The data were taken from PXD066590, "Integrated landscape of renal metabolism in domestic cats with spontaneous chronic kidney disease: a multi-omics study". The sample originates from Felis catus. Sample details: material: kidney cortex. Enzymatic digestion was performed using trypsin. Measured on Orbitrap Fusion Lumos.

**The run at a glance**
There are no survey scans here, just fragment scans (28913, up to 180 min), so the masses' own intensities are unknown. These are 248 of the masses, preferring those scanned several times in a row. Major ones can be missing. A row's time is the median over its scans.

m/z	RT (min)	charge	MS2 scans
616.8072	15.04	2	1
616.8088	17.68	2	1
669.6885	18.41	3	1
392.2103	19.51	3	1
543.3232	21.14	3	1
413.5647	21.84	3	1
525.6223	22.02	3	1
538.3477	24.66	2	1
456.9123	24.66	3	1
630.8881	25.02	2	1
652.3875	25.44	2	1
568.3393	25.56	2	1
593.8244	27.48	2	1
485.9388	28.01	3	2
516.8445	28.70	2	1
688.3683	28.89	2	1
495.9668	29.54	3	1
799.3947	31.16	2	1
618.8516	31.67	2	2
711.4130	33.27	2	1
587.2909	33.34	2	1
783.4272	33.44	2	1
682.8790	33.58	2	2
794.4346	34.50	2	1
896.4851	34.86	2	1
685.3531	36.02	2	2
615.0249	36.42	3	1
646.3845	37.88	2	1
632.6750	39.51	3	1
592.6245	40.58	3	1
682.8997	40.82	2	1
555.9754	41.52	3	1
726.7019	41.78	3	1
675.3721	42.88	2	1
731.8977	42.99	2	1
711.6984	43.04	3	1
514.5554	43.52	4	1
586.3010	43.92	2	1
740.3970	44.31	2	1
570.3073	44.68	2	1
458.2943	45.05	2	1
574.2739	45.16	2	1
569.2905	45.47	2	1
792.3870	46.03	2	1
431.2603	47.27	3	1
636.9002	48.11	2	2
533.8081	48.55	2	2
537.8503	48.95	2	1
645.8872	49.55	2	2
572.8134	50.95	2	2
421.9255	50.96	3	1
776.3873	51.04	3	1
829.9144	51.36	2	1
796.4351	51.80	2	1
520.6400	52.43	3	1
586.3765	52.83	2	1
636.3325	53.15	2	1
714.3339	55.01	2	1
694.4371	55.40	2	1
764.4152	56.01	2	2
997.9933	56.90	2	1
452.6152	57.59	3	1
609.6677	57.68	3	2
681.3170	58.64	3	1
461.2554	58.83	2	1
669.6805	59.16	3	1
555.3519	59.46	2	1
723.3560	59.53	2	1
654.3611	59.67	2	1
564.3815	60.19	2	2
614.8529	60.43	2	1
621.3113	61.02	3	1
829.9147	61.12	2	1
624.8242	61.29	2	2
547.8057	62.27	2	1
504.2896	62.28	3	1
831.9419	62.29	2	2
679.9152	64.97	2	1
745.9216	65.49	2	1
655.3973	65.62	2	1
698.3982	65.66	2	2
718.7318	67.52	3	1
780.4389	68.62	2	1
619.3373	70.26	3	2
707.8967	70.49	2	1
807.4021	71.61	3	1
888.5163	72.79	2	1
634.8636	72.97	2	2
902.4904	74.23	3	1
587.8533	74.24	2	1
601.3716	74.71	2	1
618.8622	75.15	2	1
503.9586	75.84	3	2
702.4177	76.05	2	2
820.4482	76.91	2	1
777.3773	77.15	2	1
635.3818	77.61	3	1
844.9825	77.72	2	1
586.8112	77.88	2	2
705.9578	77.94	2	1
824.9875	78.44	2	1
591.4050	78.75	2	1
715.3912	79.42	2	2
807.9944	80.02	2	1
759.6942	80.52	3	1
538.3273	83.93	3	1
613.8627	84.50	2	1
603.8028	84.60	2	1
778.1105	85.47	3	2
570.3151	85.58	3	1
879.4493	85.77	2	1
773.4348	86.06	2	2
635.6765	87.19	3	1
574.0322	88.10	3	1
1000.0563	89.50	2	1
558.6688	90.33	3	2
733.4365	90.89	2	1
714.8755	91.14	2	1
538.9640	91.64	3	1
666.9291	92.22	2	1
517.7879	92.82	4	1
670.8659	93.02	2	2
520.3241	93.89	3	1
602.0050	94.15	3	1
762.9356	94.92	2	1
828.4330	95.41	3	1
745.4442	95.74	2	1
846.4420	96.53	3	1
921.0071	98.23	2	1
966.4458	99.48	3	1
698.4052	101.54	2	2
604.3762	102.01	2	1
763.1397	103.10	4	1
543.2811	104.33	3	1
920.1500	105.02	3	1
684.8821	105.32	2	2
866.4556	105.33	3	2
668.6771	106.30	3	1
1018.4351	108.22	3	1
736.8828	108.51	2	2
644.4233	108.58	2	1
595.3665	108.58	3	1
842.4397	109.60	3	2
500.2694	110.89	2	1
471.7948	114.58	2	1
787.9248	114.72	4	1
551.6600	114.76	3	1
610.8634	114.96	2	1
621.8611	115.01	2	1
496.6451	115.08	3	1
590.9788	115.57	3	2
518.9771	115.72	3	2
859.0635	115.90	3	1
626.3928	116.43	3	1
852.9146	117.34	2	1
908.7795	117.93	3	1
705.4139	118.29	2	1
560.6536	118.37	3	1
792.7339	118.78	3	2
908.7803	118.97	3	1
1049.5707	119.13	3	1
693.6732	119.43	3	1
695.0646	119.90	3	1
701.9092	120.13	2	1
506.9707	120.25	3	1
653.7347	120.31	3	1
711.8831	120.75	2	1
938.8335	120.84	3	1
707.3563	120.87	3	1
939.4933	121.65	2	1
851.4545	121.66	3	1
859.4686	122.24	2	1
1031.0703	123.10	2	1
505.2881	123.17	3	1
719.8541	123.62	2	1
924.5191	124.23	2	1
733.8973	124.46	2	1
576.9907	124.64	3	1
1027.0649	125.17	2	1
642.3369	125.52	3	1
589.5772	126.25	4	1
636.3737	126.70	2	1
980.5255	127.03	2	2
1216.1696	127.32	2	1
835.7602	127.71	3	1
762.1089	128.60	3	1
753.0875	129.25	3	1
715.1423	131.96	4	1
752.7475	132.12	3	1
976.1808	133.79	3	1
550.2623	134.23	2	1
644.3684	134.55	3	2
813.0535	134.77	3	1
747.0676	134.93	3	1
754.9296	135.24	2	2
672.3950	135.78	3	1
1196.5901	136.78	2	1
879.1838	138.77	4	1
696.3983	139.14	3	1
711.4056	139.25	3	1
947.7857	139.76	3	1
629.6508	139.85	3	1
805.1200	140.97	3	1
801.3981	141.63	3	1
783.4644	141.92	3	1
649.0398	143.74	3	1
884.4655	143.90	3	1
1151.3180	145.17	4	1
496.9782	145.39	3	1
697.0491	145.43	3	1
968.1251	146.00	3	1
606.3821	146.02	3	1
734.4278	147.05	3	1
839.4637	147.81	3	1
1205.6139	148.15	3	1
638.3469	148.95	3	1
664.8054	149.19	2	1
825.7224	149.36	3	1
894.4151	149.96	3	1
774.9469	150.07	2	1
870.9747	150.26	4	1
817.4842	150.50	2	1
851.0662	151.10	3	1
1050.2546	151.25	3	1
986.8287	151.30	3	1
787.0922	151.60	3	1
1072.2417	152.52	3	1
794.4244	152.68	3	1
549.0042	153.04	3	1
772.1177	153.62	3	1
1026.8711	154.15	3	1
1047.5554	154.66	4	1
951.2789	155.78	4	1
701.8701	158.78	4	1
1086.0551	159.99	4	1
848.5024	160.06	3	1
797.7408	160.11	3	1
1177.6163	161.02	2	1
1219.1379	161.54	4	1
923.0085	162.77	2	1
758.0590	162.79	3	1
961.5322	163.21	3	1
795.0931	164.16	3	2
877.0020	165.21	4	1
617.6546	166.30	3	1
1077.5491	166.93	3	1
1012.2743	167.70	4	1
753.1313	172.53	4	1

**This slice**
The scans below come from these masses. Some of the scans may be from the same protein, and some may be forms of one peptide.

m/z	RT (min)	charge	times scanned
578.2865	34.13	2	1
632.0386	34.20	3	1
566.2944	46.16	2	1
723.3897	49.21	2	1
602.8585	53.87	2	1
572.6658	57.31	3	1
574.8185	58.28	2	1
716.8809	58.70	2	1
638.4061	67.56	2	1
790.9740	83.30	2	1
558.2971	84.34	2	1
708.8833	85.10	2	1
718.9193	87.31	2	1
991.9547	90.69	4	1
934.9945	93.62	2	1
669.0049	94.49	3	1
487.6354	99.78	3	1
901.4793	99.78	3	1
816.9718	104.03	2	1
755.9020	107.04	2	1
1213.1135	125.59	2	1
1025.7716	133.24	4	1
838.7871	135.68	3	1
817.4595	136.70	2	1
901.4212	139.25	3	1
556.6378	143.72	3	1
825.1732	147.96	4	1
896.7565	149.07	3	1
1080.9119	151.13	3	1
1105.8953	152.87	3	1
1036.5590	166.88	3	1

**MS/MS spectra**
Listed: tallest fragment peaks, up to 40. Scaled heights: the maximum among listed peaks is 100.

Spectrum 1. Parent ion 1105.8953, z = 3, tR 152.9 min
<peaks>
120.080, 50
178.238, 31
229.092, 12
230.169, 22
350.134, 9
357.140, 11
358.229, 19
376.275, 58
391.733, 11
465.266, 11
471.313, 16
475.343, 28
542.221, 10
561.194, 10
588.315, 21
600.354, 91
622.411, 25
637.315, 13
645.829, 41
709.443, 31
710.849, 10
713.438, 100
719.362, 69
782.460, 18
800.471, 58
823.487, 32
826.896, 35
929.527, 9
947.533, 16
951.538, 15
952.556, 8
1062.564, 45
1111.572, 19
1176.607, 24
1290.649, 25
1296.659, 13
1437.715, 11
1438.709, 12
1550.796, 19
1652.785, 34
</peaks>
Marked peaks: y_1 (376.275) | y_2 (475.343) | y_3 (622.411) | y_4 (709.443) | y_5 (823.487) | y_6 (951.538) | y_7 (1111.572) | y_9 (1296.659) | y_13 (1652.785) | y_13^2 (826.896) | b_1 (358.229) | b_2 (471.313) | b_3 (600.354) | b_4 (713.438) | b_5 (800.471) | b_6 (947.533) | b_7 (1062.564) | b_8 (1176.607) | b_9 (1290.649) | b_10 (1437.715) | b_11 (1550.796) | b_5-H2O (782.460) | b_6-H2O (929.527) | internal-NN (229.092) | internal-SFD (350.134) | internal-PSGD (357.140) | internal-PSGDGQ (542.221) | imm(F) (120.080) | tag ion (230.169) | b_10 M+1 (1438.709)
Candidate: [TMT6plex]-QLEISFDNNFLIPSGDGQC[Carbamidomethyl]QNSFVK[TMT6plex], probability 0.99
Source protein: Cubilin (CUBN, A0ABI7YTC7)

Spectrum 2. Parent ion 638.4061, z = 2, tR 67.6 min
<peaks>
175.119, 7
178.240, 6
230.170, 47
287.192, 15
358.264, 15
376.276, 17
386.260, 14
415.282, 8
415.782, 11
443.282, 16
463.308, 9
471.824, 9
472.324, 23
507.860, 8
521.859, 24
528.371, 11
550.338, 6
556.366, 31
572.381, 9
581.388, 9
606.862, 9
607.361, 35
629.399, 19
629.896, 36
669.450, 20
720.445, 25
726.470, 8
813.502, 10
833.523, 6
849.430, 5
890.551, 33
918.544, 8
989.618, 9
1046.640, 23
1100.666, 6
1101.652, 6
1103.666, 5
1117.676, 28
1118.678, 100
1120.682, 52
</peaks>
Marked peaks: y_1 (376.276) | y_2 (463.308) | y_3 (550.338) | y_4 (607.361) | y_5 (720.445) | b_3 (556.366) | b_4 (669.450) | b_5 (726.470) | b_6 (813.502) | y_1-H2O (358.264) | a_3 (528.371) | p-H2O^2 (629.399) | p-NH3^2 (629.896) | tag ion (230.170)
Candidate: [TMT6plex]-IVNLGSSK[TMT6plex], probability 0.99
Source protein: PHD finger protein 5A (PHF5A, A0ABI8AG18)

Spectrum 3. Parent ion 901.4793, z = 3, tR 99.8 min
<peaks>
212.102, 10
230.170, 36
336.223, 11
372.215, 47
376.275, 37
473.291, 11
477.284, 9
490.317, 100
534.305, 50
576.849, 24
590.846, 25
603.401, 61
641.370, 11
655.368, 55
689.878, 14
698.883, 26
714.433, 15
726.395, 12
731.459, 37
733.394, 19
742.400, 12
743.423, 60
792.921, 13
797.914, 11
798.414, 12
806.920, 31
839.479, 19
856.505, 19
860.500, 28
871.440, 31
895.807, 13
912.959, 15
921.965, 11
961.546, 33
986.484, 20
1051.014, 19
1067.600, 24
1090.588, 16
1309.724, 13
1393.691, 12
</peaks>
Marked peaks: y_1 (376.275) | y_2 (490.317) | y_3 (603.401) | y_4 (731.459) | y_5 (860.500) | y_6 (961.546) | y_7 (1090.588) | y_10 (1393.691) | b_4 (743.423) | b_4^2 (372.215) | b_5 (856.505) | b_6^2 (477.284) | b_7 (1067.600) | b_7^2 (534.305) | b_8^2 (590.846) | b_9 (1309.724) | b_9^2 (655.368) | b_10^2 (698.883) | b_11^2 (742.400) | b_12^2 (806.920) | b_13^2 (871.440) | b_14^2 (921.965) | b_15^2 (986.484) | y_2-NH3 (473.291) | y_4-NH3 (714.433) | b_4-NH3 (726.395) | b_5-NH3 (839.479) | b_10-H2O^2 (689.878) | b_11-H2O^2 (733.394) | b_12-H2O^2 (797.914) | b_12-NH3^2 (798.414) | b_14-H2O^2 (912.959) | p-NH3^3 (895.807) | internal-PN (212.102) | tag ion (230.170)
Candidate: [TMT6plex]-IREDLPNLESSEETEQINK[TMT6plex], probability 0.99
Source protein: Vacuolar protein sorting-associated protein 35 (VPS35, A0ABI7W6R7)

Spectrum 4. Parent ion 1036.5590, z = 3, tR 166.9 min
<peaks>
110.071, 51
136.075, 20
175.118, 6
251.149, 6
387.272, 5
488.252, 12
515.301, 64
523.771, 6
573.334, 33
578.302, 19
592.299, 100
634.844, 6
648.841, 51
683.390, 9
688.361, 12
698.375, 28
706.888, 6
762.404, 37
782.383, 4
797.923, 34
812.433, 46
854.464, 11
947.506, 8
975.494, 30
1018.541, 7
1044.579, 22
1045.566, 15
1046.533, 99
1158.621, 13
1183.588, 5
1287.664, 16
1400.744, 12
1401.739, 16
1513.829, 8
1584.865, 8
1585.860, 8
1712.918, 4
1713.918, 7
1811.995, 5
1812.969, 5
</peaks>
Marked peaks: y_1 (175.118) | y_3 (387.272) | y_5 (573.334) | y_9 (1044.579) | y_10 (1158.621) | y_11 (1287.664) | y_12 (1400.744) | y_13 (1513.829) | y_14 (1584.865) | y_15 (1712.918) | y_16 (1811.995) | b_3 (515.301) | b_5 (683.390) | b_6 (812.433) | b_7 (975.494) | b_8 (1046.533) | b_9 (1183.588) | b_9^2 (592.299) | b_10^2 (648.841) | b_11^2 (698.375) | b_12^2 (762.404) | b_13^2 (797.923) | b_14^2 (854.464) | b_24-H2O^2 (1401.739) | a_7 (947.506) | a_8 (1018.541) | internal-HL (251.149) | imm(H) (110.071) | imm(Y) (136.075) | y_14 M+1 (1585.860) | y_15 M+1 (1713.918)
Candidate: [TMT6plex]-LGDPAEYAHLVQAIIENPFINGEVIR, probability 0.99
Source protein: Ketoreductase domain-containing protein (HSD17B10, A0ABI7W894)

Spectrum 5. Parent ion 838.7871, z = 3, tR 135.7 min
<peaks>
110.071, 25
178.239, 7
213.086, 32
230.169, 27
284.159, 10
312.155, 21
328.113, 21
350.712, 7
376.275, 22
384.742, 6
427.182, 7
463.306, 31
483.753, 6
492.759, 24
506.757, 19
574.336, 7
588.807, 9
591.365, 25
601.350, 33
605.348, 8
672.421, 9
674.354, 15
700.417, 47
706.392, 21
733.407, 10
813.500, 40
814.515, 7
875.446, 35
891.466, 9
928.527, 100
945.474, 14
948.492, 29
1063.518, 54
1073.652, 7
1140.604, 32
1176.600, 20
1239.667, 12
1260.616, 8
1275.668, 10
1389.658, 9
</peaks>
Marked peaks: y_1 (376.275) | y_2 (463.306) | y_3 (591.365) | y_4 (706.392) | y_6 (891.466) | y_7 (948.492) | y_8 (1063.518) | y_9 (1176.600) | y_9^2 (588.807) | y_10 (1275.668) | b_4 (601.350) | b_5 (700.417) | b_6 (813.500) | b_7 (928.527) | b_9 (1140.604) | b_10 (1239.667) | y_3-NH3 (574.336) | a_5 (672.421) | internal-DP (213.086) | internal-PDV (312.155) | internal-DPD (328.113) | internal-DPDV (427.182) | tag ion (230.169)
Candidate: [TMT6plex]-SLGNVIDPDVVIN[Deamidated]GGQDQSK[TMT6plex], probability 0.99
Source protein: isoleucine--tRNA ligase (IARS2, A0ABI7W322)

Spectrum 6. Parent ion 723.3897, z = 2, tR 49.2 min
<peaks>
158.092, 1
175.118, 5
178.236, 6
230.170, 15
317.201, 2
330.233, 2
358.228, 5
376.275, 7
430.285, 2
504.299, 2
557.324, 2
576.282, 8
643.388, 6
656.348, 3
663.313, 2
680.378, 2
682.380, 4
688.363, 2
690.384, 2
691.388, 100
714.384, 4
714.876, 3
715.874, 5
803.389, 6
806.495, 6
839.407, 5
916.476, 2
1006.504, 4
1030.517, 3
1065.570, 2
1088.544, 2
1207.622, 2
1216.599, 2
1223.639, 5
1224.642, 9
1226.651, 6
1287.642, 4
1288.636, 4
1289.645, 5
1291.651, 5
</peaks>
Marked peaks: y_1 (376.275) | b_1 (317.201) | b_4 (576.282) | b_5 (663.313) | y_5-CH4SO (806.495) | b_8-CH4SO (1006.504) | p-CH4SO^2 (691.388) | p-H2O^2 (714.384) | p-NH3^2 (714.876) | tag ion (230.170)
Candidate: [TMT6plex]-SSGDSM[Oxidation]FLK[TMT6plex], probability 0.90
Source protein: Cubilin (CUBN, A0ABI7YTC7)

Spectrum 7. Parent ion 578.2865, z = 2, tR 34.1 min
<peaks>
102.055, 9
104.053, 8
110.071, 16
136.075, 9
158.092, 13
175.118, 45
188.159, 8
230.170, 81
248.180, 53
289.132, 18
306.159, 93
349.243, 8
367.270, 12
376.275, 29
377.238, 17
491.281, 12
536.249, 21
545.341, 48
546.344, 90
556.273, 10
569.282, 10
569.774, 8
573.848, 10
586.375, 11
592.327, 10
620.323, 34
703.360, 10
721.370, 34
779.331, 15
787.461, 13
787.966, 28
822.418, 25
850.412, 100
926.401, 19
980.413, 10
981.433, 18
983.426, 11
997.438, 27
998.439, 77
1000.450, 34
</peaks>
Marked peaks: y_1 (175.118) | y_2 (306.159) | y_4 (536.249) | y_6 (779.331) | b_1 (377.238) | b_2 (491.281) | b_3 (620.323) | b_4 (721.370) | b_5 (850.412) | y_1-NH3 (158.092) | y_2-NH3 (289.132) | b_4-H2O (703.360) | a_1 (349.243) | a_3 (592.327) | a_5 (822.418) | p-H2O^2 (569.282) | p-NH3^2 (569.774) | imm(E) (102.055) | imm(M) (104.053) | tag ion (230.170)
Candidate: [TMT6plex]-FNETEMR, probability 0.99
Source protein: Phospholipid/glycerol acyltransferase domain-containing protein (AGPAT5, A0ABI7VVJ4)

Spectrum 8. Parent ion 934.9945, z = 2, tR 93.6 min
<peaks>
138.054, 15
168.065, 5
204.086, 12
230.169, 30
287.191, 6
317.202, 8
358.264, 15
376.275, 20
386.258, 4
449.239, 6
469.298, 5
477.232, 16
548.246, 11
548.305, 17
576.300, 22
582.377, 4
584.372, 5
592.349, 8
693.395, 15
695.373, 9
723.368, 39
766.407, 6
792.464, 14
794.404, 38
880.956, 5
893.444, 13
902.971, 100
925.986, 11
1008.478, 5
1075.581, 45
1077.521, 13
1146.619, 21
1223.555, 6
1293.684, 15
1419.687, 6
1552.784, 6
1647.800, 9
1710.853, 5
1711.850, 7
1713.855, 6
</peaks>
Marked peaks: y_1 (376.275) | y_3 (592.349) | y_4 (693.395) | y_5 (792.464) | y_8 (1075.581) | y_9 (1146.619) | y_10 (1293.684) | y_12 (1552.784) | b_1 (317.202) | b_2 (477.232) | b_3 (576.300) | b_4 (723.368) | b_5 (794.404) | b_8 (1077.521) | y_1-H2O (358.264) | a_2 (449.239) | a_3 (548.305) | a_4 (695.373) | a_5 (766.407) | p-H2O^2 (925.986) | tag ion (230.169)
Candidate: [TMT6plex]-SC[Carbamidomethyl]VFAPADVTSEK[TMT6plex], probability 0.99
Source protein: Ketoreductase domain-containing protein (HSD17B10, A0ABI7W894)

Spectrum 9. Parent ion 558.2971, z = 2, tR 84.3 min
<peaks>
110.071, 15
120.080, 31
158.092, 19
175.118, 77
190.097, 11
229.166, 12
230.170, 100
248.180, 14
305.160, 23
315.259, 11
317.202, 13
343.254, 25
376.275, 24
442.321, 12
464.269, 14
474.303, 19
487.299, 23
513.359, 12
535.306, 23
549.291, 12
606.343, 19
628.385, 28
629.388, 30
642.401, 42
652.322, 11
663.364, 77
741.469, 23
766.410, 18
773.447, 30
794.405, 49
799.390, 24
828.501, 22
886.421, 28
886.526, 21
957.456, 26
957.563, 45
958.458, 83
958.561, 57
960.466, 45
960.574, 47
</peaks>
Marked peaks: y_1 (175.118) | y_6 (652.322) | y_7 (799.390) | b_1 (317.202) | b_2 (464.269) | b_3 (535.306) | b_4 (606.343) | b_5 (663.364) | b_6 (794.405) | y_1-NH3 (158.092) | y_2-NH3 (305.160) | a_6 (766.410) | p-H2O^2 (549.291) | imm(F) (120.080) | tag ion (230.170)
Candidate: [TMT6plex]-SFAAGMFR, probability 0.99
Source protein: Very long-chain specific acyl-CoA dehydrogenase, mitochondrial (ACADVL, A0ABI7XMS7)
Looks chimeric with: [TMT6plex]-LVAEVSLR/2 at m/z 558.35, with b_2 (442.321) | y_4 (474.303) | b_3 (513.359) | b_4 (642.401) | b_5 (741.469) | y_7 (773.447) | b_6 (828.501)

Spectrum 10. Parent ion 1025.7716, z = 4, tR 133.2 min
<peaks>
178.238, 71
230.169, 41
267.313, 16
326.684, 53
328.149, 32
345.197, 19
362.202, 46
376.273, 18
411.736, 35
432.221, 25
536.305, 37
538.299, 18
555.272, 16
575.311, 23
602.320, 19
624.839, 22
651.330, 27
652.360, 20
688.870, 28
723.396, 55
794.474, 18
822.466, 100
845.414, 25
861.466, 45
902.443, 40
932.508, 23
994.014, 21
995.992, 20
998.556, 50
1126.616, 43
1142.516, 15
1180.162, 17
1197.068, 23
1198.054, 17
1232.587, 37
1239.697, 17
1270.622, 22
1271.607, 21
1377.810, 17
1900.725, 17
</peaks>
Marked peaks: y_1 (376.273) | y_2 (536.305) | y_3 (651.330) | y_5 (861.466) | y_6 (932.508) | y_13^2 (995.992) | y_17^2 (1197.068) | y_18^2 (1232.587) | b_1 (345.197) | b_4 (652.360) | b_4^2 (326.684) | b_5 (723.396) | b_5^2 (362.202) | b_6 (822.466) | b_6^2 (411.736) | b_9^2 (575.311) | b_10^2 (624.839) | b_11^2 (688.870) | a_6 (794.474) | internal-PTE (328.149) | internal-PTEVQ (555.272) | tag ion (230.169)
Candidate: [TMT6plex]-N[Deamidated]GLHAVPTEVQFLAGTEDK[TMT6plex]DC[Carbamidomethyl]PEAEAPLDC[Carbamidomethyl]K[TMT6plex], probability 0.98
Source protein: Solute carrier family 13 member 3 (SLC13A3, A0ABI7YIX1)

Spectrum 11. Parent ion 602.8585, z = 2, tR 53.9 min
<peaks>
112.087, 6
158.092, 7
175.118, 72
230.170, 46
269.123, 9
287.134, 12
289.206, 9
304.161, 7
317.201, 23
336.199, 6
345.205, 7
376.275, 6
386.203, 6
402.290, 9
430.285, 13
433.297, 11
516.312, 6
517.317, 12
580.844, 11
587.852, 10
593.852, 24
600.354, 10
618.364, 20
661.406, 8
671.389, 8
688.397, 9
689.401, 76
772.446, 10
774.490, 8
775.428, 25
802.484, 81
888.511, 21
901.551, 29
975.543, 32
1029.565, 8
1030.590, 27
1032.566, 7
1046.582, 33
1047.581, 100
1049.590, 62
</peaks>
Marked peaks: y_1 (175.118) | y_2 (304.161) | y_4 (516.312) | y_6 (688.397) | y_7 (775.428) | y_8 (888.511) | b_1 (317.201) | b_2 (430.285) | b_3 (517.317) | b_4 (618.364) | b_5 (689.401) | b_6 (802.484) | b_7 (901.551) | b_8 (1030.590) | y_1-NH3 (158.092) | y_2-NH3 (287.134) | y_3-NH3 (386.203) | b_4-H2O (600.354) | b_5-H2O (671.389) | a_1 (289.206) | a_2 (402.290) | a_5 (661.406) | a_6 (774.490) | p-H2O^2 (593.852) | imm(R-NH3) (112.087) | tag ion (230.170)
Candidate: [TMT6plex]-SISTALVER, probability 0.99
Source protein: Very long-chain specific acyl-CoA dehydrogenase, mitochondrial (ACADVL, A0ABI7XMS7)

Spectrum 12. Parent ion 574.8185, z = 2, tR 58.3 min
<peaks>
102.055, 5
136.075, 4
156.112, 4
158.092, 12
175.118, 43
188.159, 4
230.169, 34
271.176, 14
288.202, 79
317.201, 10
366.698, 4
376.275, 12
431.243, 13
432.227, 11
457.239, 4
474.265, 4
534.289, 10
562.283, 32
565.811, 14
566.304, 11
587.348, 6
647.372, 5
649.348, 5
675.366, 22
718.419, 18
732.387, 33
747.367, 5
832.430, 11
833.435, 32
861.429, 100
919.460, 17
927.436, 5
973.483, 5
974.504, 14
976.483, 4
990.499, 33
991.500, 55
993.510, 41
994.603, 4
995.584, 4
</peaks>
Marked peaks: y_1 (175.118) | y_2 (288.202) | y_4 (474.265) | y_5 (587.348) | y_7 (832.430) | b_1 (317.201) | b_2 (431.243) | b_3 (562.283) | b_4 (675.366) | b_5 (732.387) | b_6 (861.429) | b_7 (974.504) | y_1-NH3 (158.092) | y_2-NH3 (271.176) | y_4-NH3 (457.239) | a_3 (534.289) | a_4 (647.372) | a_6 (833.435) | p-H2O^2 (565.811) | p-NH3^2 (566.304) | imm(E) (102.055) | tag ion (230.169)
Candidate: [TMT6plex]-SNMLGELR, probability 0.99
Source protein: Vacuolar protein sorting-associated protein 35 (VPS35, A0ABI7W6R7)

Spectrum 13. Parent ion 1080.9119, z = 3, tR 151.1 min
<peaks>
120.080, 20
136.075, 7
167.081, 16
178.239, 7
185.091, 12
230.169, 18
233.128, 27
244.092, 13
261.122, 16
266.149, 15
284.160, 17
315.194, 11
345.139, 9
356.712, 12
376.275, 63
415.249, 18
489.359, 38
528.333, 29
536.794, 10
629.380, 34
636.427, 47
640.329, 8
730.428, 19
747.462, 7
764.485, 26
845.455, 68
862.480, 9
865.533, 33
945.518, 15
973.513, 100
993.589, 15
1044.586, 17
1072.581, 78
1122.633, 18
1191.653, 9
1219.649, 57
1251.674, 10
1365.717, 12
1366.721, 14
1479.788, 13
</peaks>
Marked peaks: y_1 (376.275) | y_2 (489.359) | y_3 (636.427) | y_4 (764.485) | y_5 (865.533) | y_6 (993.589) | y_7 (1122.633) | y_8 (1251.674) | y_9 (1365.717) | b_2 (415.249) | b_3 (528.333) | b_4 (629.380) | b_5 (730.428) | b_6 (845.455) | b_7 (973.513) | b_8 (1072.581) | b_9 (1219.649) | y_4-NH3 (747.462) | a_7 (945.518) | a_8 (1044.586) | a_9 (1191.653) | internal-PS-H2O (167.081) | internal-PS (185.091) | internal-PY-CO (233.128) | internal-DQ (244.092) | internal-PY (261.122) | internal-PSV-H2O (266.149) | internal-PSV (284.160) | internal-TDQ (345.139) | internal-PSVLNE (640.329) | imm(F) (120.080) | imm(Y) (136.075) | tag ion (230.169) | y_9 M+1 (1366.721)
Candidate: [TMT6plex]-GQLTTDQVFPYPSVLNEEQTQFLK[TMT6plex], probability 0.99
Source protein: Very long-chain specific acyl-CoA dehydrogenase, mitochondrial (ACADVL, A0ABI7XMS7)

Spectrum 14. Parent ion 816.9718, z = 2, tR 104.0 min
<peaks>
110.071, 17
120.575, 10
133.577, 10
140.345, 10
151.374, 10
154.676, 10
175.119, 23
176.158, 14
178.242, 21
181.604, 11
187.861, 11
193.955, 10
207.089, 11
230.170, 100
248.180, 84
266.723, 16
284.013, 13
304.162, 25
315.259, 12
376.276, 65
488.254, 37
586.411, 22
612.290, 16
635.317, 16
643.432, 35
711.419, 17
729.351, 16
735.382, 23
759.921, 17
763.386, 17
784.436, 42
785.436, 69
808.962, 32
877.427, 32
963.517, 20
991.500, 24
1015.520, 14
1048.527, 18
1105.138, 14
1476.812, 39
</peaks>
Marked peaks: y_1 (376.276) | y_3 (586.411) | y_4 (643.432) | b_2 (488.254) | b_3 (635.317) | b_4 (763.386) | b_5 (877.427) | a_4 (735.382) | tag ion (230.170)
Candidate: [TMT6plex]-EEFQNLGPIK[TMT6plex], probability 0.99
Source protein: Solute carrier family 13 member 3 (SLC13A3, A0ABI7YIX1)

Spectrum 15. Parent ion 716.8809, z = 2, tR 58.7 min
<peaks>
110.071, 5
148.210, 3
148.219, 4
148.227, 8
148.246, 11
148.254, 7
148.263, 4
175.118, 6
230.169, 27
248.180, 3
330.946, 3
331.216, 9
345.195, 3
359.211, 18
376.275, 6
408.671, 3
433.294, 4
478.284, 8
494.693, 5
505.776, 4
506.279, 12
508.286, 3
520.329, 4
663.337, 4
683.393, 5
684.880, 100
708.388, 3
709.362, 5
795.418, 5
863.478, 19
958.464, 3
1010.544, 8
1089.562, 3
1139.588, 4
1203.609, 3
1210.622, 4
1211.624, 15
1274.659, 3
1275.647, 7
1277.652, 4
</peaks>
Marked peaks: y_1 (376.275) | y_2 (433.294) | y_3 (520.329) | y_4 (683.393) | b_1 (359.211) | b_2 (506.279) | y_6-CH4SO (863.478) | y_7-CH4SO (1010.544) | a_1 (331.216) | a_2 (478.284) | p-CH4SO^2 (684.880) | tag ion (230.169)
Candidate: [TMT6plex]-EFPM[Oxidation]YSGK[TMT6plex], probability 0.99
Source protein: All-trans-retinol 13,14-reductase (RETSAT, A0ABI7W0M5)

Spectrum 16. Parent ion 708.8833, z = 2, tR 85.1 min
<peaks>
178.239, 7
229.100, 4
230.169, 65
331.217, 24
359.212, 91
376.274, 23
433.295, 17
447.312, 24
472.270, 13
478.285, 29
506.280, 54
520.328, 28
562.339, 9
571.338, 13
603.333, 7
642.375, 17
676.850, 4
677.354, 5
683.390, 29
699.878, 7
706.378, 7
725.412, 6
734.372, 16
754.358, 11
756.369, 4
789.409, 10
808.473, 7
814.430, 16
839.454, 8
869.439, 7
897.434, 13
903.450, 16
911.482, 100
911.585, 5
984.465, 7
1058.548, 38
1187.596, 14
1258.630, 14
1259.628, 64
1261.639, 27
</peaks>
Against scan 15, this peptide measures about 16.00 Da lighter. Shared peaks include that scan's b_1, b_2, y_1, y_2, y_3 and y_4.
Marked peaks: y_1 (376.274) | y_2 (433.295) | y_3 (520.328) | y_4 (683.390) | y_5 (814.430) | y_6 (911.482) | y_7 (1058.548) | b_1 (359.212) | b_2 (506.280) | b_3 (603.333) | b_4 (734.372) | b_5 (897.434) | b_6 (984.465) | a_1 (331.217) | a_2 (478.285) | a_4 (706.378) | a_5 (869.439) | p-H2O^2 (699.878) | internal-PM (229.100) | tag ion (230.169)
Candidate: [TMT6plex]-EFPMYSGK[TMT6plex], probability 0.99
Source protein: All-trans-retinol 13,14-reductase (RETSAT, A0ABI7W0M5)

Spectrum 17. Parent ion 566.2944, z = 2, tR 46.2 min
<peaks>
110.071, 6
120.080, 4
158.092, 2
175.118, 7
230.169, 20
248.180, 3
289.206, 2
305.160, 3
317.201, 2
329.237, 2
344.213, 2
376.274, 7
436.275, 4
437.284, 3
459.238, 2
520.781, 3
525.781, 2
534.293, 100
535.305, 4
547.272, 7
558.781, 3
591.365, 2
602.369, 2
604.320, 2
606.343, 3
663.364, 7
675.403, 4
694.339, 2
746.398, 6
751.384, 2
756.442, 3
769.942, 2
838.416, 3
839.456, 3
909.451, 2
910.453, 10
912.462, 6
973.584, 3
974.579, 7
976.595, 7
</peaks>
Relative to scan 9, this peptide measures about 15.99 Da heavier. Shared peaks include that scan's b_1, b_3, b_4, b_5 and y_1.
Marked peaks: y_1 (175.118) | b_1 (317.201) | b_3 (535.305) | b_4 (606.343) | b_5 (663.364) | y_1-NH3 (158.092) | y_2-NH3 (305.160) | y_6-CH4SO (604.320) | y_7-CH4SO (751.384) | b_6-CH4SO (746.398) | a_1 (289.206) | a_2 (436.275) | p-CH4SO^2 (534.293) | imm(F) (120.080) | tag ion (230.169)
Candidate: [TMT6plex]-SFAAGM[Oxidation]FR, probability 0.90
Source protein: Very long-chain specific acyl-CoA dehydrogenase, mitochondrial (ACADVL, A0ABI7XMS7)

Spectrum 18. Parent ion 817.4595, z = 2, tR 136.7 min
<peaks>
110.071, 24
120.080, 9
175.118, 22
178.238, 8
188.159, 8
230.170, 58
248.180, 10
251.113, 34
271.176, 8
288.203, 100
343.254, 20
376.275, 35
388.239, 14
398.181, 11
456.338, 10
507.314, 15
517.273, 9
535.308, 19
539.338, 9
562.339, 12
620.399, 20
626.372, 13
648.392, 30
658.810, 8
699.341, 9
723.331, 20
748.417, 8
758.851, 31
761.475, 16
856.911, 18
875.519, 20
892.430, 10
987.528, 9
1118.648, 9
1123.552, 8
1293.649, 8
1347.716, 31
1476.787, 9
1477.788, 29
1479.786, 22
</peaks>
Marked peaks: y_1 (175.118) | y_2 (288.203) | y_5 (517.273) | y_12 (1347.716) | b_2 (388.239) | b_3 (535.308) | b_4 (648.392) | b_5 (761.475) | b_6 (875.519) | y_2-NH3 (271.176) | a_3 (507.314) | a_4 (620.399) | imm(F) (120.080) | tag ion (230.170)
Candidate: [TMT6plex]-GTFLINLEGGDIR, probability 0.99
Source protein: isoleucine--tRNA ligase (IARS2, A0ABI7W322)

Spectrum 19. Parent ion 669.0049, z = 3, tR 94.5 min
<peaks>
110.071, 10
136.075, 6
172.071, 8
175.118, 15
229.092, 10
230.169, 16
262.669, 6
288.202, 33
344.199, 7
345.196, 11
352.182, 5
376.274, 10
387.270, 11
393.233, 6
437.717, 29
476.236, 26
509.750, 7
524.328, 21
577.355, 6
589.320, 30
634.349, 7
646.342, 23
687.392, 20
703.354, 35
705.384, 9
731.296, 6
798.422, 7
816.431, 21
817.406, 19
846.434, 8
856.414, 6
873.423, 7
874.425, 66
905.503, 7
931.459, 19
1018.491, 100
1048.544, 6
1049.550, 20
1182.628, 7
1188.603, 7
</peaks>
Marked peaks: y_1 (175.118) | y_2 (288.202) | y_3 (387.270) | y_4 (524.328) | y_4^2 (262.669) | y_5 (687.392) | y_5^2 (344.199) | y_6 (816.431) | y_7 (931.459) | y_8 (1018.491) | y_8^2 (509.750) | y_10 (1188.603) | b_1 (345.196) | b_2 (476.236) | b_3 (589.320) | b_4 (646.342) | b_6 (817.406) | b_7 (874.425) | y_6-H2O (798.422) | b_7-H2O (856.414) | a_7 (846.434) | internal-GN (172.071) | internal-GGN (229.092) | imm(H) (110.071) | imm(Y) (136.075) | tag ion (230.169)
Candidate: [TMT6plex]-DMLGGNGISDEYHVIR, probability 0.99
Source protein: Glutaryl-CoA dehydrogenase, mitochondrial (GCDH, A0ABI8ART4)

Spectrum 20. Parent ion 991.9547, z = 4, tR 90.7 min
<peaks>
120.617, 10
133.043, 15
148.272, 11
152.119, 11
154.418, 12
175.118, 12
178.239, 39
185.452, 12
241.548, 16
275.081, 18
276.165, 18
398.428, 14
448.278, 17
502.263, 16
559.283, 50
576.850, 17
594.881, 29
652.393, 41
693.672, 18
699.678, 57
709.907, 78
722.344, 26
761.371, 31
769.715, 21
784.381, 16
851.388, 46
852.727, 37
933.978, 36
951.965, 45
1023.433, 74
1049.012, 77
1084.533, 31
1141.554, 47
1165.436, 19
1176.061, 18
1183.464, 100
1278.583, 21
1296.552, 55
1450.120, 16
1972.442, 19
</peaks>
Marked peaks: y_1 (175.118) | y_2 (276.165) | y_4 (502.263) | y_5 (559.283) | y_6 (722.344) | y_7 (851.388) | y_9 (1023.433) | y_10 (1183.464) | y_11 (1296.552) | b_4^2 (594.881) | b_5^2 (652.393) | b_6^2 (709.907) | b_10^2 (933.978) | b_12^2 (1049.012) | b_12^3 (699.678) | b_13^2 (1084.533) | b_14^2 (1141.554) | b_14^3 (761.371) | b_16^2 (1278.583) | b_16^3 (852.727) | internal-NC[Carbamidomethyl] (275.081) | imm(C(cam)) (133.043)
Candidate: [TMT6plex]-K[TMT6plex]EK[TMT6plex]DDDGFEDDDANC[Carbamidomethyl]NLIC[Carbamidomethyl]GDEYGPETR, probability 0.99
Source protein: RNA helicase (DHX9, A0ABI7WE28)

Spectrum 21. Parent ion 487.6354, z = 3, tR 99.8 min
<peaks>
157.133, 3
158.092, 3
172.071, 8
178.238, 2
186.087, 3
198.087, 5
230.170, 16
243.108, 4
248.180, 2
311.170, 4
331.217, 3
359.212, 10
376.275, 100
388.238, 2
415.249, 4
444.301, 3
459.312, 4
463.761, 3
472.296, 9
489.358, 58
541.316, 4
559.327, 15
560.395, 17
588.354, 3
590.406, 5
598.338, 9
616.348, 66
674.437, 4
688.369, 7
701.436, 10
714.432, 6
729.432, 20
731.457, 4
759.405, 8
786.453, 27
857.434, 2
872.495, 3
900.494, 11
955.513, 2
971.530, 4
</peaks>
Marked peaks: y_1 (376.275) | y_2 (489.358) | y_3 (560.395) | y_4 (674.437) | y_5 (731.457) | b_1 (359.212) | b_2 (472.296) | b_3 (559.327) | b_4 (616.348) | b_5 (729.432) | b_6 (786.453) | b_7 (900.494) | b_8 (971.530) | y_5-NH3 (714.432) | b_3-H2O (541.316) | b_4-H2O (598.338) | a_1 (331.217) | a_2 (444.301) | a_4 (588.354) | a_5 (701.436) | a_7 (872.495) | internal-NA-CO (158.092) | internal-GN (172.071) | internal-NA (186.087) | internal-GNA (243.108) | tag ion (230.170)
Candidate: [TMT6plex]-ELSGLGNALK[TMT6plex] via the M+1 peak, probability 0.99
Source protein: Very long-chain specific acyl-CoA dehydrogenase, mitochondrial (ACADVL, A0ABI7XMS7)

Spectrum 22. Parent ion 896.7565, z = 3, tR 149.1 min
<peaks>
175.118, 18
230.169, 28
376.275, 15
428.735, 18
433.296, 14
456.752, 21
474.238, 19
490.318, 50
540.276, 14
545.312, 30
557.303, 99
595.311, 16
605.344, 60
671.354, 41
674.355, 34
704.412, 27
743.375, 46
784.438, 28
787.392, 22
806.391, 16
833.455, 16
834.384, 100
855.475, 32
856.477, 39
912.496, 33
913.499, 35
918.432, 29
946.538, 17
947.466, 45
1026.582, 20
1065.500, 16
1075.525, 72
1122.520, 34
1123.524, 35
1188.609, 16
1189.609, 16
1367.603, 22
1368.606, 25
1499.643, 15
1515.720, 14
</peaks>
Marked peaks: y_1 (175.118) | y_5 (557.303) | y_7 (787.392) | y_8 (918.432) | y_9 (1065.500) | y_10 (1122.520) | y_13 (1367.603) | b_3 (545.312) | b_4 (674.355) | b_5 (834.384) | b_6 (947.466) | b_7 (1075.525) | b_8 (1188.609) | y_5-NH3 (540.276) | a_5 (806.391) | tag ion (230.169) | y_10 M+1 (1123.524) | b_8 M+1 (1189.609) | y_13 M+1 (1368.606)
Candidate: [TMT6plex]-VTDEC[Carbamidomethyl]IQIMGGMGFMTEPGVER via the M+2 peak, probability 0.99
Source protein: Very long-chain specific acyl-CoA dehydrogenase, mitochondrial (ACADVL, A0ABI7XMS7)

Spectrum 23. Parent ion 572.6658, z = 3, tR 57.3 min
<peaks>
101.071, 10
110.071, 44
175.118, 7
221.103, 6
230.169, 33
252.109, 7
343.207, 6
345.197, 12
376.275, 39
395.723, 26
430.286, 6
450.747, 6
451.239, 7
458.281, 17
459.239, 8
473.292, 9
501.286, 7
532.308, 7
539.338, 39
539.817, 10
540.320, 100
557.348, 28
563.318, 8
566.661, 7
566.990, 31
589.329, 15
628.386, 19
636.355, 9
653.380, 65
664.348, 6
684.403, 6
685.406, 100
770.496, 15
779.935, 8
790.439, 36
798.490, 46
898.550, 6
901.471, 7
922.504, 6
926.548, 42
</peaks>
Marked peaks: y_1 (376.275) | y_2 (539.338) | y_3 (653.380) | y_4 (790.439) | y_4^2 (395.723) | b_1 (345.197) | b_2 (458.281) | b_3 (557.348) | b_4 (628.386) | b_5 (685.406) | b_6 (798.490) | b_7 (926.548) | b_8^2 (532.308) | b_9^2 (589.329) | y_3-NH3 (636.355) | y_5-NH3 (901.471) | y_5-NH3^2 (451.239) | a_2 (430.286) | a_6 (770.496) | a_7 (898.550) | p-H2O^3 (566.661) | p-NH3^3 (566.990) | internal-HN (252.109) | imm(Q) (101.071) | imm(H) (110.071) | tag ion (230.169)
Candidate: [TMT6plex]-DIVAGIQHNYK[TMT6plex], probability 0.99
Source protein: 5'-nucleotidase domain containing 1 (NT5DC1, A0ABI7XHP1)

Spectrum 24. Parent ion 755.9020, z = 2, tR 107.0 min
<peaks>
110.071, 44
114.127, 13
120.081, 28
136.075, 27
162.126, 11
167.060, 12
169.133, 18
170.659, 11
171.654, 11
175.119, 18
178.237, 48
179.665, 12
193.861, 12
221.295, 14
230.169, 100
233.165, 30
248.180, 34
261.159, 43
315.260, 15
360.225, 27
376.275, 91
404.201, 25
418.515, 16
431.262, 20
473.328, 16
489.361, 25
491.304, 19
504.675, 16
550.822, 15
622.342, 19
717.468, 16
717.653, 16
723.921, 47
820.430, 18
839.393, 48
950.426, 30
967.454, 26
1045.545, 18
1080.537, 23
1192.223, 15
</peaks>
Marked peaks: y_1 (376.275) | y_2 (491.304) | y_3 (622.342) | y_5 (839.393) | y_6 (967.454) | y_7 (1080.537) | b_2 (261.159) | b_3 (360.225) | b_4 (431.262) | y_6-NH3 (950.426) | a_2 (233.165) | imm(F) (120.081) | tag ion (230.169)
Candidate: LFVALQGC[Carbamidomethyl]MDK[TMT6plex], probability 0.99
Source protein: Very long-chain specific acyl-CoA dehydrogenase, mitochondrial (ACADVL, A0ABI7XMS7)

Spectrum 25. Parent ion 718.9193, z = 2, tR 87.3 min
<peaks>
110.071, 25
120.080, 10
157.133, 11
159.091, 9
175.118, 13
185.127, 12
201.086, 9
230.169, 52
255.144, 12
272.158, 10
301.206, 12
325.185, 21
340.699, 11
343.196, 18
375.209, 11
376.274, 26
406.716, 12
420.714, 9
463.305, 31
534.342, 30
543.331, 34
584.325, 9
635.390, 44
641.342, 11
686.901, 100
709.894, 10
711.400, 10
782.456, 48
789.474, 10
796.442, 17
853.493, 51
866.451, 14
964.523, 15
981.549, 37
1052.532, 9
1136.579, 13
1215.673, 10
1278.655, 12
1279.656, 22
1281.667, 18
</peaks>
Marked peaks: y_1 (376.274) | y_2 (463.305) | y_3 (534.342) | y_4 (635.390) | y_5 (782.456) | y_6 (853.493) | y_7 (981.549) | b_2 (185.127) | b_4 (343.196) | y_7-NH3 (964.523) | b_4-H2O (325.185) | a_2 (157.133) | internal-ITG (272.158) | imm(F) (120.080) | tag ion (230.169)
Candidate: AITGIQAFTASK[TMT6plex], probability 0.99
Source protein: Glutaryl-CoA dehydrogenase, mitochondrial (GCDH, A0ABI8ART4)

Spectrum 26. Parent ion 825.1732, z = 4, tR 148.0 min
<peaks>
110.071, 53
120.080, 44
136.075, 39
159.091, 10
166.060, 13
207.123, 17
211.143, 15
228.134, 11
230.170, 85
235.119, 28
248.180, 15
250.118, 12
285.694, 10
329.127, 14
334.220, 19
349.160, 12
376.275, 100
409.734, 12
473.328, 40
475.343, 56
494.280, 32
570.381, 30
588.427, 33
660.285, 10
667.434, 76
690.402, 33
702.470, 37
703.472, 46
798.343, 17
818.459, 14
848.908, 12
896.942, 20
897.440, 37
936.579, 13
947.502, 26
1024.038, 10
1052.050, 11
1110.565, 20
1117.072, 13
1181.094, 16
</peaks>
Marked peaks: y_1 (376.275) | y_2 (473.328) | y_3 (570.381) | y_3^2 (285.694) | y_4 (667.434) | y_4^2 (334.220) | b_2 (494.280) | b_4 (690.402) | b_5 (818.459) | b_6 (947.502) | b_7 (1110.565) | internal-VQ (228.134) | imm(H) (110.071) | imm(F) (120.080) | imm(Y) (136.075) | tag ion (230.170)
Candidate: [TMT6plex]-TYPVQEYFLEDC[Carbamidomethyl]IQMTHFVPPPK[TMT6plex], probability 0.90
Source protein: RNA helicase (DHX9, A0ABI7WE28)

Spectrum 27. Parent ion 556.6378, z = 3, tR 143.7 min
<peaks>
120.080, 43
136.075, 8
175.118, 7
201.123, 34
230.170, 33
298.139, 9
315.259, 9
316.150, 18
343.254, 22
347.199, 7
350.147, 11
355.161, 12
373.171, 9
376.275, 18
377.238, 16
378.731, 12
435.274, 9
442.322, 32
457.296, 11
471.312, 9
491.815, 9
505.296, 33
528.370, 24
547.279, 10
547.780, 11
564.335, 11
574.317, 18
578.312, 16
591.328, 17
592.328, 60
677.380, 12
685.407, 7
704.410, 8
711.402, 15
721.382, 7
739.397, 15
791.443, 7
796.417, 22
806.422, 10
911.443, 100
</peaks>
Marked peaks: y_1 (175.118) | y_5 (591.328) | y_6 (704.410) | y_7 (791.443) | b_3 (578.312) | b_4 (677.380) | b_5 (806.422) | imm(F) (120.080) | tag ion (230.170)
Candidate: [TMT6plex]-NSFVEASLSVVMR, probability 0.99
Source protein: All-trans-retinol 13,14-reductase (RETSAT, A0ABI7W0M5)

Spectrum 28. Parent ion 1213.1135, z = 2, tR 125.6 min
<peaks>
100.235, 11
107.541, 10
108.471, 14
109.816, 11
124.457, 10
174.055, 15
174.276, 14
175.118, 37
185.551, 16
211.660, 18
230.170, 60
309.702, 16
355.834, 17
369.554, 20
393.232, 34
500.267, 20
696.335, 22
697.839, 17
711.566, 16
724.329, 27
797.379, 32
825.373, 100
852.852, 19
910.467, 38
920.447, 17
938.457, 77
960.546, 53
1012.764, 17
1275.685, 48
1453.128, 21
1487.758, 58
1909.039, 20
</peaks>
Marked peaks: y_1 (175.118) | y_9 (960.546) | y_12 (1275.685) | y_14 (1487.758) | b_1 (393.232) | b_4 (724.329) | b_5 (825.373) | b_6 (938.457) | b_6-H2O (920.447) | a_4 (696.335) | a_5 (797.379) | a_6 (910.467) | tag ion (230.170)
Candidate: [TMT6plex]-YC[Carbamidomethyl]GNTIPDSIDTSSNIALVR, probability 0.90
Source protein: Cubilin (CUBN, A0ABI7YTC7)

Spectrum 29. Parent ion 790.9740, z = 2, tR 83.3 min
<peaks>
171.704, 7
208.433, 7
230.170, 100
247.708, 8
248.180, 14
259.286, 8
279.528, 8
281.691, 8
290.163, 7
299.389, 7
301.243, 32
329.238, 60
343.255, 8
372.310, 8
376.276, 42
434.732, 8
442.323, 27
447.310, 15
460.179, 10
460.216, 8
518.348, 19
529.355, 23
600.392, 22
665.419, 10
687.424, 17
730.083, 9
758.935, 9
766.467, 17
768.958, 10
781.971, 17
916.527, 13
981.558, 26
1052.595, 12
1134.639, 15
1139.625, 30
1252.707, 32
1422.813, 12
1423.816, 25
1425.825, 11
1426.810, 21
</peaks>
Marked peaks: y_1 (376.276) | y_2 (447.310) | y_3 (518.348) | y_4 (665.419) | y_5 (766.467) | y_7 (981.558) | y_8 (1052.595) | y_9 (1139.625) | y_10 (1252.707) | b_1 (329.238) | b_2 (442.323) | b_3 (529.355) | b_4 (600.392) | b_5 (687.424) | b_7 (916.527) | b_9 (1134.639) | a_1 (301.243) | p-H2O^2 (781.971) | tag ion (230.170)
Candidate: [TMT6plex]-VISASQTFAAK[TMT6plex], probability 0.99
Source protein: Phospholipid/glycerol acyltransferase domain-containing protein (AGPAT5, A0ABI7VVJ4)

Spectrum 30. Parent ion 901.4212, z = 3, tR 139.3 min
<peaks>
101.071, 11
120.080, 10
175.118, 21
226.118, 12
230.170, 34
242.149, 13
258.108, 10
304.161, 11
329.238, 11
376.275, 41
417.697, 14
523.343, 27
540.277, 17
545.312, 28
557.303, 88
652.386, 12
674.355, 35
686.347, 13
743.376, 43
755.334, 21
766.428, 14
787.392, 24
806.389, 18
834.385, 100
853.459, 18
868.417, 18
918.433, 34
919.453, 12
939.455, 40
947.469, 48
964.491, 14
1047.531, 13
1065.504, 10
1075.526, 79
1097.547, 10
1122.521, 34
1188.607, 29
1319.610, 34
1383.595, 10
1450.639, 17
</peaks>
Marked peaks: y_1 (175.118) | y_2 (304.161) | y_5 (557.303) | y_6 (686.347) | y_7 (787.392) | y_8 (918.433) | y_9 (1065.504) | y_10 (1122.521) | y_13 (1383.595) | b_1 (329.238) | b_3 (545.312) | b_4 (674.355) | b_5 (834.385) | b_6 (947.469) | b_7 (1075.526) | b_8 (1188.607) | y_5-NH3 (540.277) | y_13-CH4SO (1319.610) | y_14-CH4SO (1450.639) | a_5 (806.389) | a_7 (1047.531) | internal-IQ (242.149) | imm(Q) (101.071) | imm(F) (120.080) | tag ion (230.170)
Candidate: [TMT6plex]-VTDEC[Carbamidomethyl]IQIMGGM[Oxidation]GFMTEPGVER, probability 0.90; else [TMT6plex]-VTDEC[Carbamidomethyl]IQIM[Oxidation]GGMGFMTEPGVER, probability 0.05
Same sequence; the site is what is uncertain.
Source protein: Very long-chain specific acyl-CoA dehydrogenase, mitochondrial (ACADVL, A0ABI7XMS7)

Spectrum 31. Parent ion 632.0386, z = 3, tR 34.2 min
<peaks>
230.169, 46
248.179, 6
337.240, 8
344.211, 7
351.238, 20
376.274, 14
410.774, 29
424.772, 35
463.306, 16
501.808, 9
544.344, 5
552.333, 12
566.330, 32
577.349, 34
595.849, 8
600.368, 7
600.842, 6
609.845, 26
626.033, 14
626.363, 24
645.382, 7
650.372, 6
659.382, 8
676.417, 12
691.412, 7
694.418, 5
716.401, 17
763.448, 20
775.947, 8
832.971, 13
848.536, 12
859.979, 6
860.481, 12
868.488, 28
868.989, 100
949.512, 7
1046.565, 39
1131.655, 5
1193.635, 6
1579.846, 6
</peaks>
Marked peaks: y_1 (376.274) | y_2 (463.306) | y_3 (577.349) | y_4 (676.417) | y_5 (763.448) | y_7 (949.512) | y_8 (1046.565) | y_9 (1193.635) | y_10^2 (775.947) | b_1 (344.211) | b_2^2 (351.238) | b_3 (848.536) | b_3^2 (424.772) | b_5^2 (501.808) | b_6 (1131.655) | b_6^2 (566.330) | b_7^2 (609.845) | b_8^2 (659.382) | b_9^2 (716.401) | b_7-H2O^2 (600.842) | b_8-H2O^2 (650.372) | p-H2O^3 (626.033) | p-NH3^3 (626.363) | tag ion (230.169)
Candidate: [TMT6plex]-NK[TMT6plex]FPGESVNSK[TMT6plex], probability 0.99
Source protein: Phospholipid/glycerol acyltransferase domain-containing protein (AGPAT5, A0ABI7VVJ4)

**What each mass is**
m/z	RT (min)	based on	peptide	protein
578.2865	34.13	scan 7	[TMT6plex]-FNETEMR	AGPAT5
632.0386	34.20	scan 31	[TMT6plex]-NK[TMT6plex]FPGESVNSK[TMT6plex]	AGPAT5
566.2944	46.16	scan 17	[TMT6plex]-SFAAGM[Oxidation]FR	ACADVL
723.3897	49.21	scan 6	[TMT6plex]-SSGDSM[Oxidation]FLK[TMT6plex]	CUBN
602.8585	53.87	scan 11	[TMT6plex]-SISTALVER	ACADVL
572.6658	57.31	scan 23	[TMT6plex]-DIVAGIQHNYK[TMT6plex]	NT5DC1
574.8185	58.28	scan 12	[TMT6plex]-SNMLGELR	VPS35
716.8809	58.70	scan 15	[TMT6plex]-EFPM[Oxidation]YSGK[TMT6plex]	RETSAT
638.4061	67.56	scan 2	[TMT6plex]-IVNLGSSK[TMT6plex]	PHF5A
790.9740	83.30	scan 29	[TMT6plex]-VISASQTFAAK[TMT6plex]	AGPAT5
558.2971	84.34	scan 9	[TMT6plex]-SFAAGMFR	ACADVL
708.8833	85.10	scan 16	[TMT6plex]-EFPMYSGK[TMT6plex]	RETSAT
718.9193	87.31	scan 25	AITGIQAFTASK[TMT6plex]	GCDH
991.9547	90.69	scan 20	[TMT6plex]-K[TMT6plex]EK[TMT6plex]DDDGFEDDDANC[Carbamidomethyl]NLIC[Carbamidomethyl]GDEYGPETR	DHX9
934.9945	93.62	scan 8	[TMT6plex]-SC[Carbamidomethyl]VFAPADVTSEK[TMT6plex]	HSD17B10
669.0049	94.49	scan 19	[TMT6plex]-DMLGGNGISDEYHVIR	GCDH
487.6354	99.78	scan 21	[TMT6plex]-ELSGLGNALK[TMT6plex] via the M+1 peak	ACADVL
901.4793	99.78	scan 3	[TMT6plex]-IREDLPNLESSEETEQINK[TMT6plex]	VPS35
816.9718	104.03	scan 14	[TMT6plex]-EEFQNLGPIK[TMT6plex]	SLC13A3
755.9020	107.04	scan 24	LFVALQGC[Carbamidomethyl]MDK[TMT6plex]	ACADVL
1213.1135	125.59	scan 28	[TMT6plex]-YC[Carbamidomethyl]GNTIPDSIDTSSNIALVR	CUBN
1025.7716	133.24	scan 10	[TMT6plex]-N[Deamidated]GLHAVPTEVQFLAGTEDK[TMT6plex]DC[Carbamidomethyl]PEAEAPLDC[Carbamidomethyl]K[TMT6plex]	SLC13A3
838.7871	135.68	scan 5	[TMT6plex]-SLGNVIDPDVVIN[Deamidated]GGQDQSK[TMT6plex]	IARS2
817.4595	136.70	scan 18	[TMT6plex]-GTFLINLEGGDIR	IARS2
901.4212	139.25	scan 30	[TMT6plex]-VTDEC[Carbamidomethyl]IQIMGGM[Oxidation]GFMTEPGVER (site uncertain)	ACADVL
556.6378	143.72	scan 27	[TMT6plex]-NSFVEASLSVVMR	RETSAT
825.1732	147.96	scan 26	[TMT6plex]-TYPVQEYFLEDC[Carbamidomethyl]IQMTHFVPPPK[TMT6plex]	DHX9
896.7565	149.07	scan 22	[TMT6plex]-VTDEC[Carbamidomethyl]IQIMGGMGFMTEPGVER via the M+2 peak	ACADVL
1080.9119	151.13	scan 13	[TMT6plex]-GQLTTDQVFPYPSVLNEEQTQFLK[TMT6plex]	ACADVL
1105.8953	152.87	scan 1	[TMT6plex]-QLEISFDNNFLIPSGDGQC[Carbamidomethyl]QNSFVK[TMT6plex]	CUBN
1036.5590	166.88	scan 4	[TMT6plex]-LGDPAEYAHLVQAIIENPFINGEVIR	HSD17B10

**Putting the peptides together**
- Scans 1, 6 and 28: 3 peptides of Cubilin (CUBN, A0ABI7YTC7). These scans cover residues 1247-1255, 2407-2426 and 2839-2863 of its 3620 residues.
- Scans 3 and 12: 2 peptides of Vacuolar protein sorting-associated protein 35 (VPS35, A0ABI7W6R7). These scans cover residues 62-69 and 765-783 of its 811 residues.
- Scans 4 and 8: 2 peptides of Ketoreductase domain-containing protein (HSD17B10, A0ABI7W894). These scans cover residues 57-69 and 227-252 of its 261 residues.
- Scans 5 and 18: 2 peptides of isoleucine--tRNA ligase (IARS2, A0ABI7W322). These scans cover residues 695-714 and 985-997 of its 1040 residues.
- Scans 7, 29 and 31: 3 peptides of Phospholipid/glycerol acyltransferase domain-containing protein (AGPAT5, A0ABI7VVJ4). These scans cover residues 147-153, 184-194 and 306-316 of its 426 residues.
- Scans 9, 11, 13, 17, 21, 22, 24 and 30: 6 peptides of Very long-chain specific acyl-CoA dehydrogenase, mitochondrial (ACADVL, A0ABI7XMS7). These scans cover residues 72-103, 429-450, 470-480, 483-492 and 636-644 of its 655 residues.
- Scans 10 and 14: 2 peptides of Solute carrier family 13 member 3 (SLC13A3, A0ABI7YIX1). These scans cover residues 185-215 and 325-334 of its 674 residues.
- Scans 15, 16 and 27: 2 peptides of All-trans-retinol 13,14-reductase (RETSAT, A0ABI7W0M5). These scans cover residues 169-176 and 494-506 of its 611 residues.
- Scans 19 and 25: 2 peptides of Glutaryl-CoA dehydrogenase, mitochondrial (GCDH, A0ABI8ART4). These scans cover residues 387-402 and 427-438 of its 438 residues.
- Scans 20 and 26: 2 peptides of RNA helicase (DHX9, A0ABI7WE28). These scans cover residues 568-590 and 595-622 of its 1336 residues.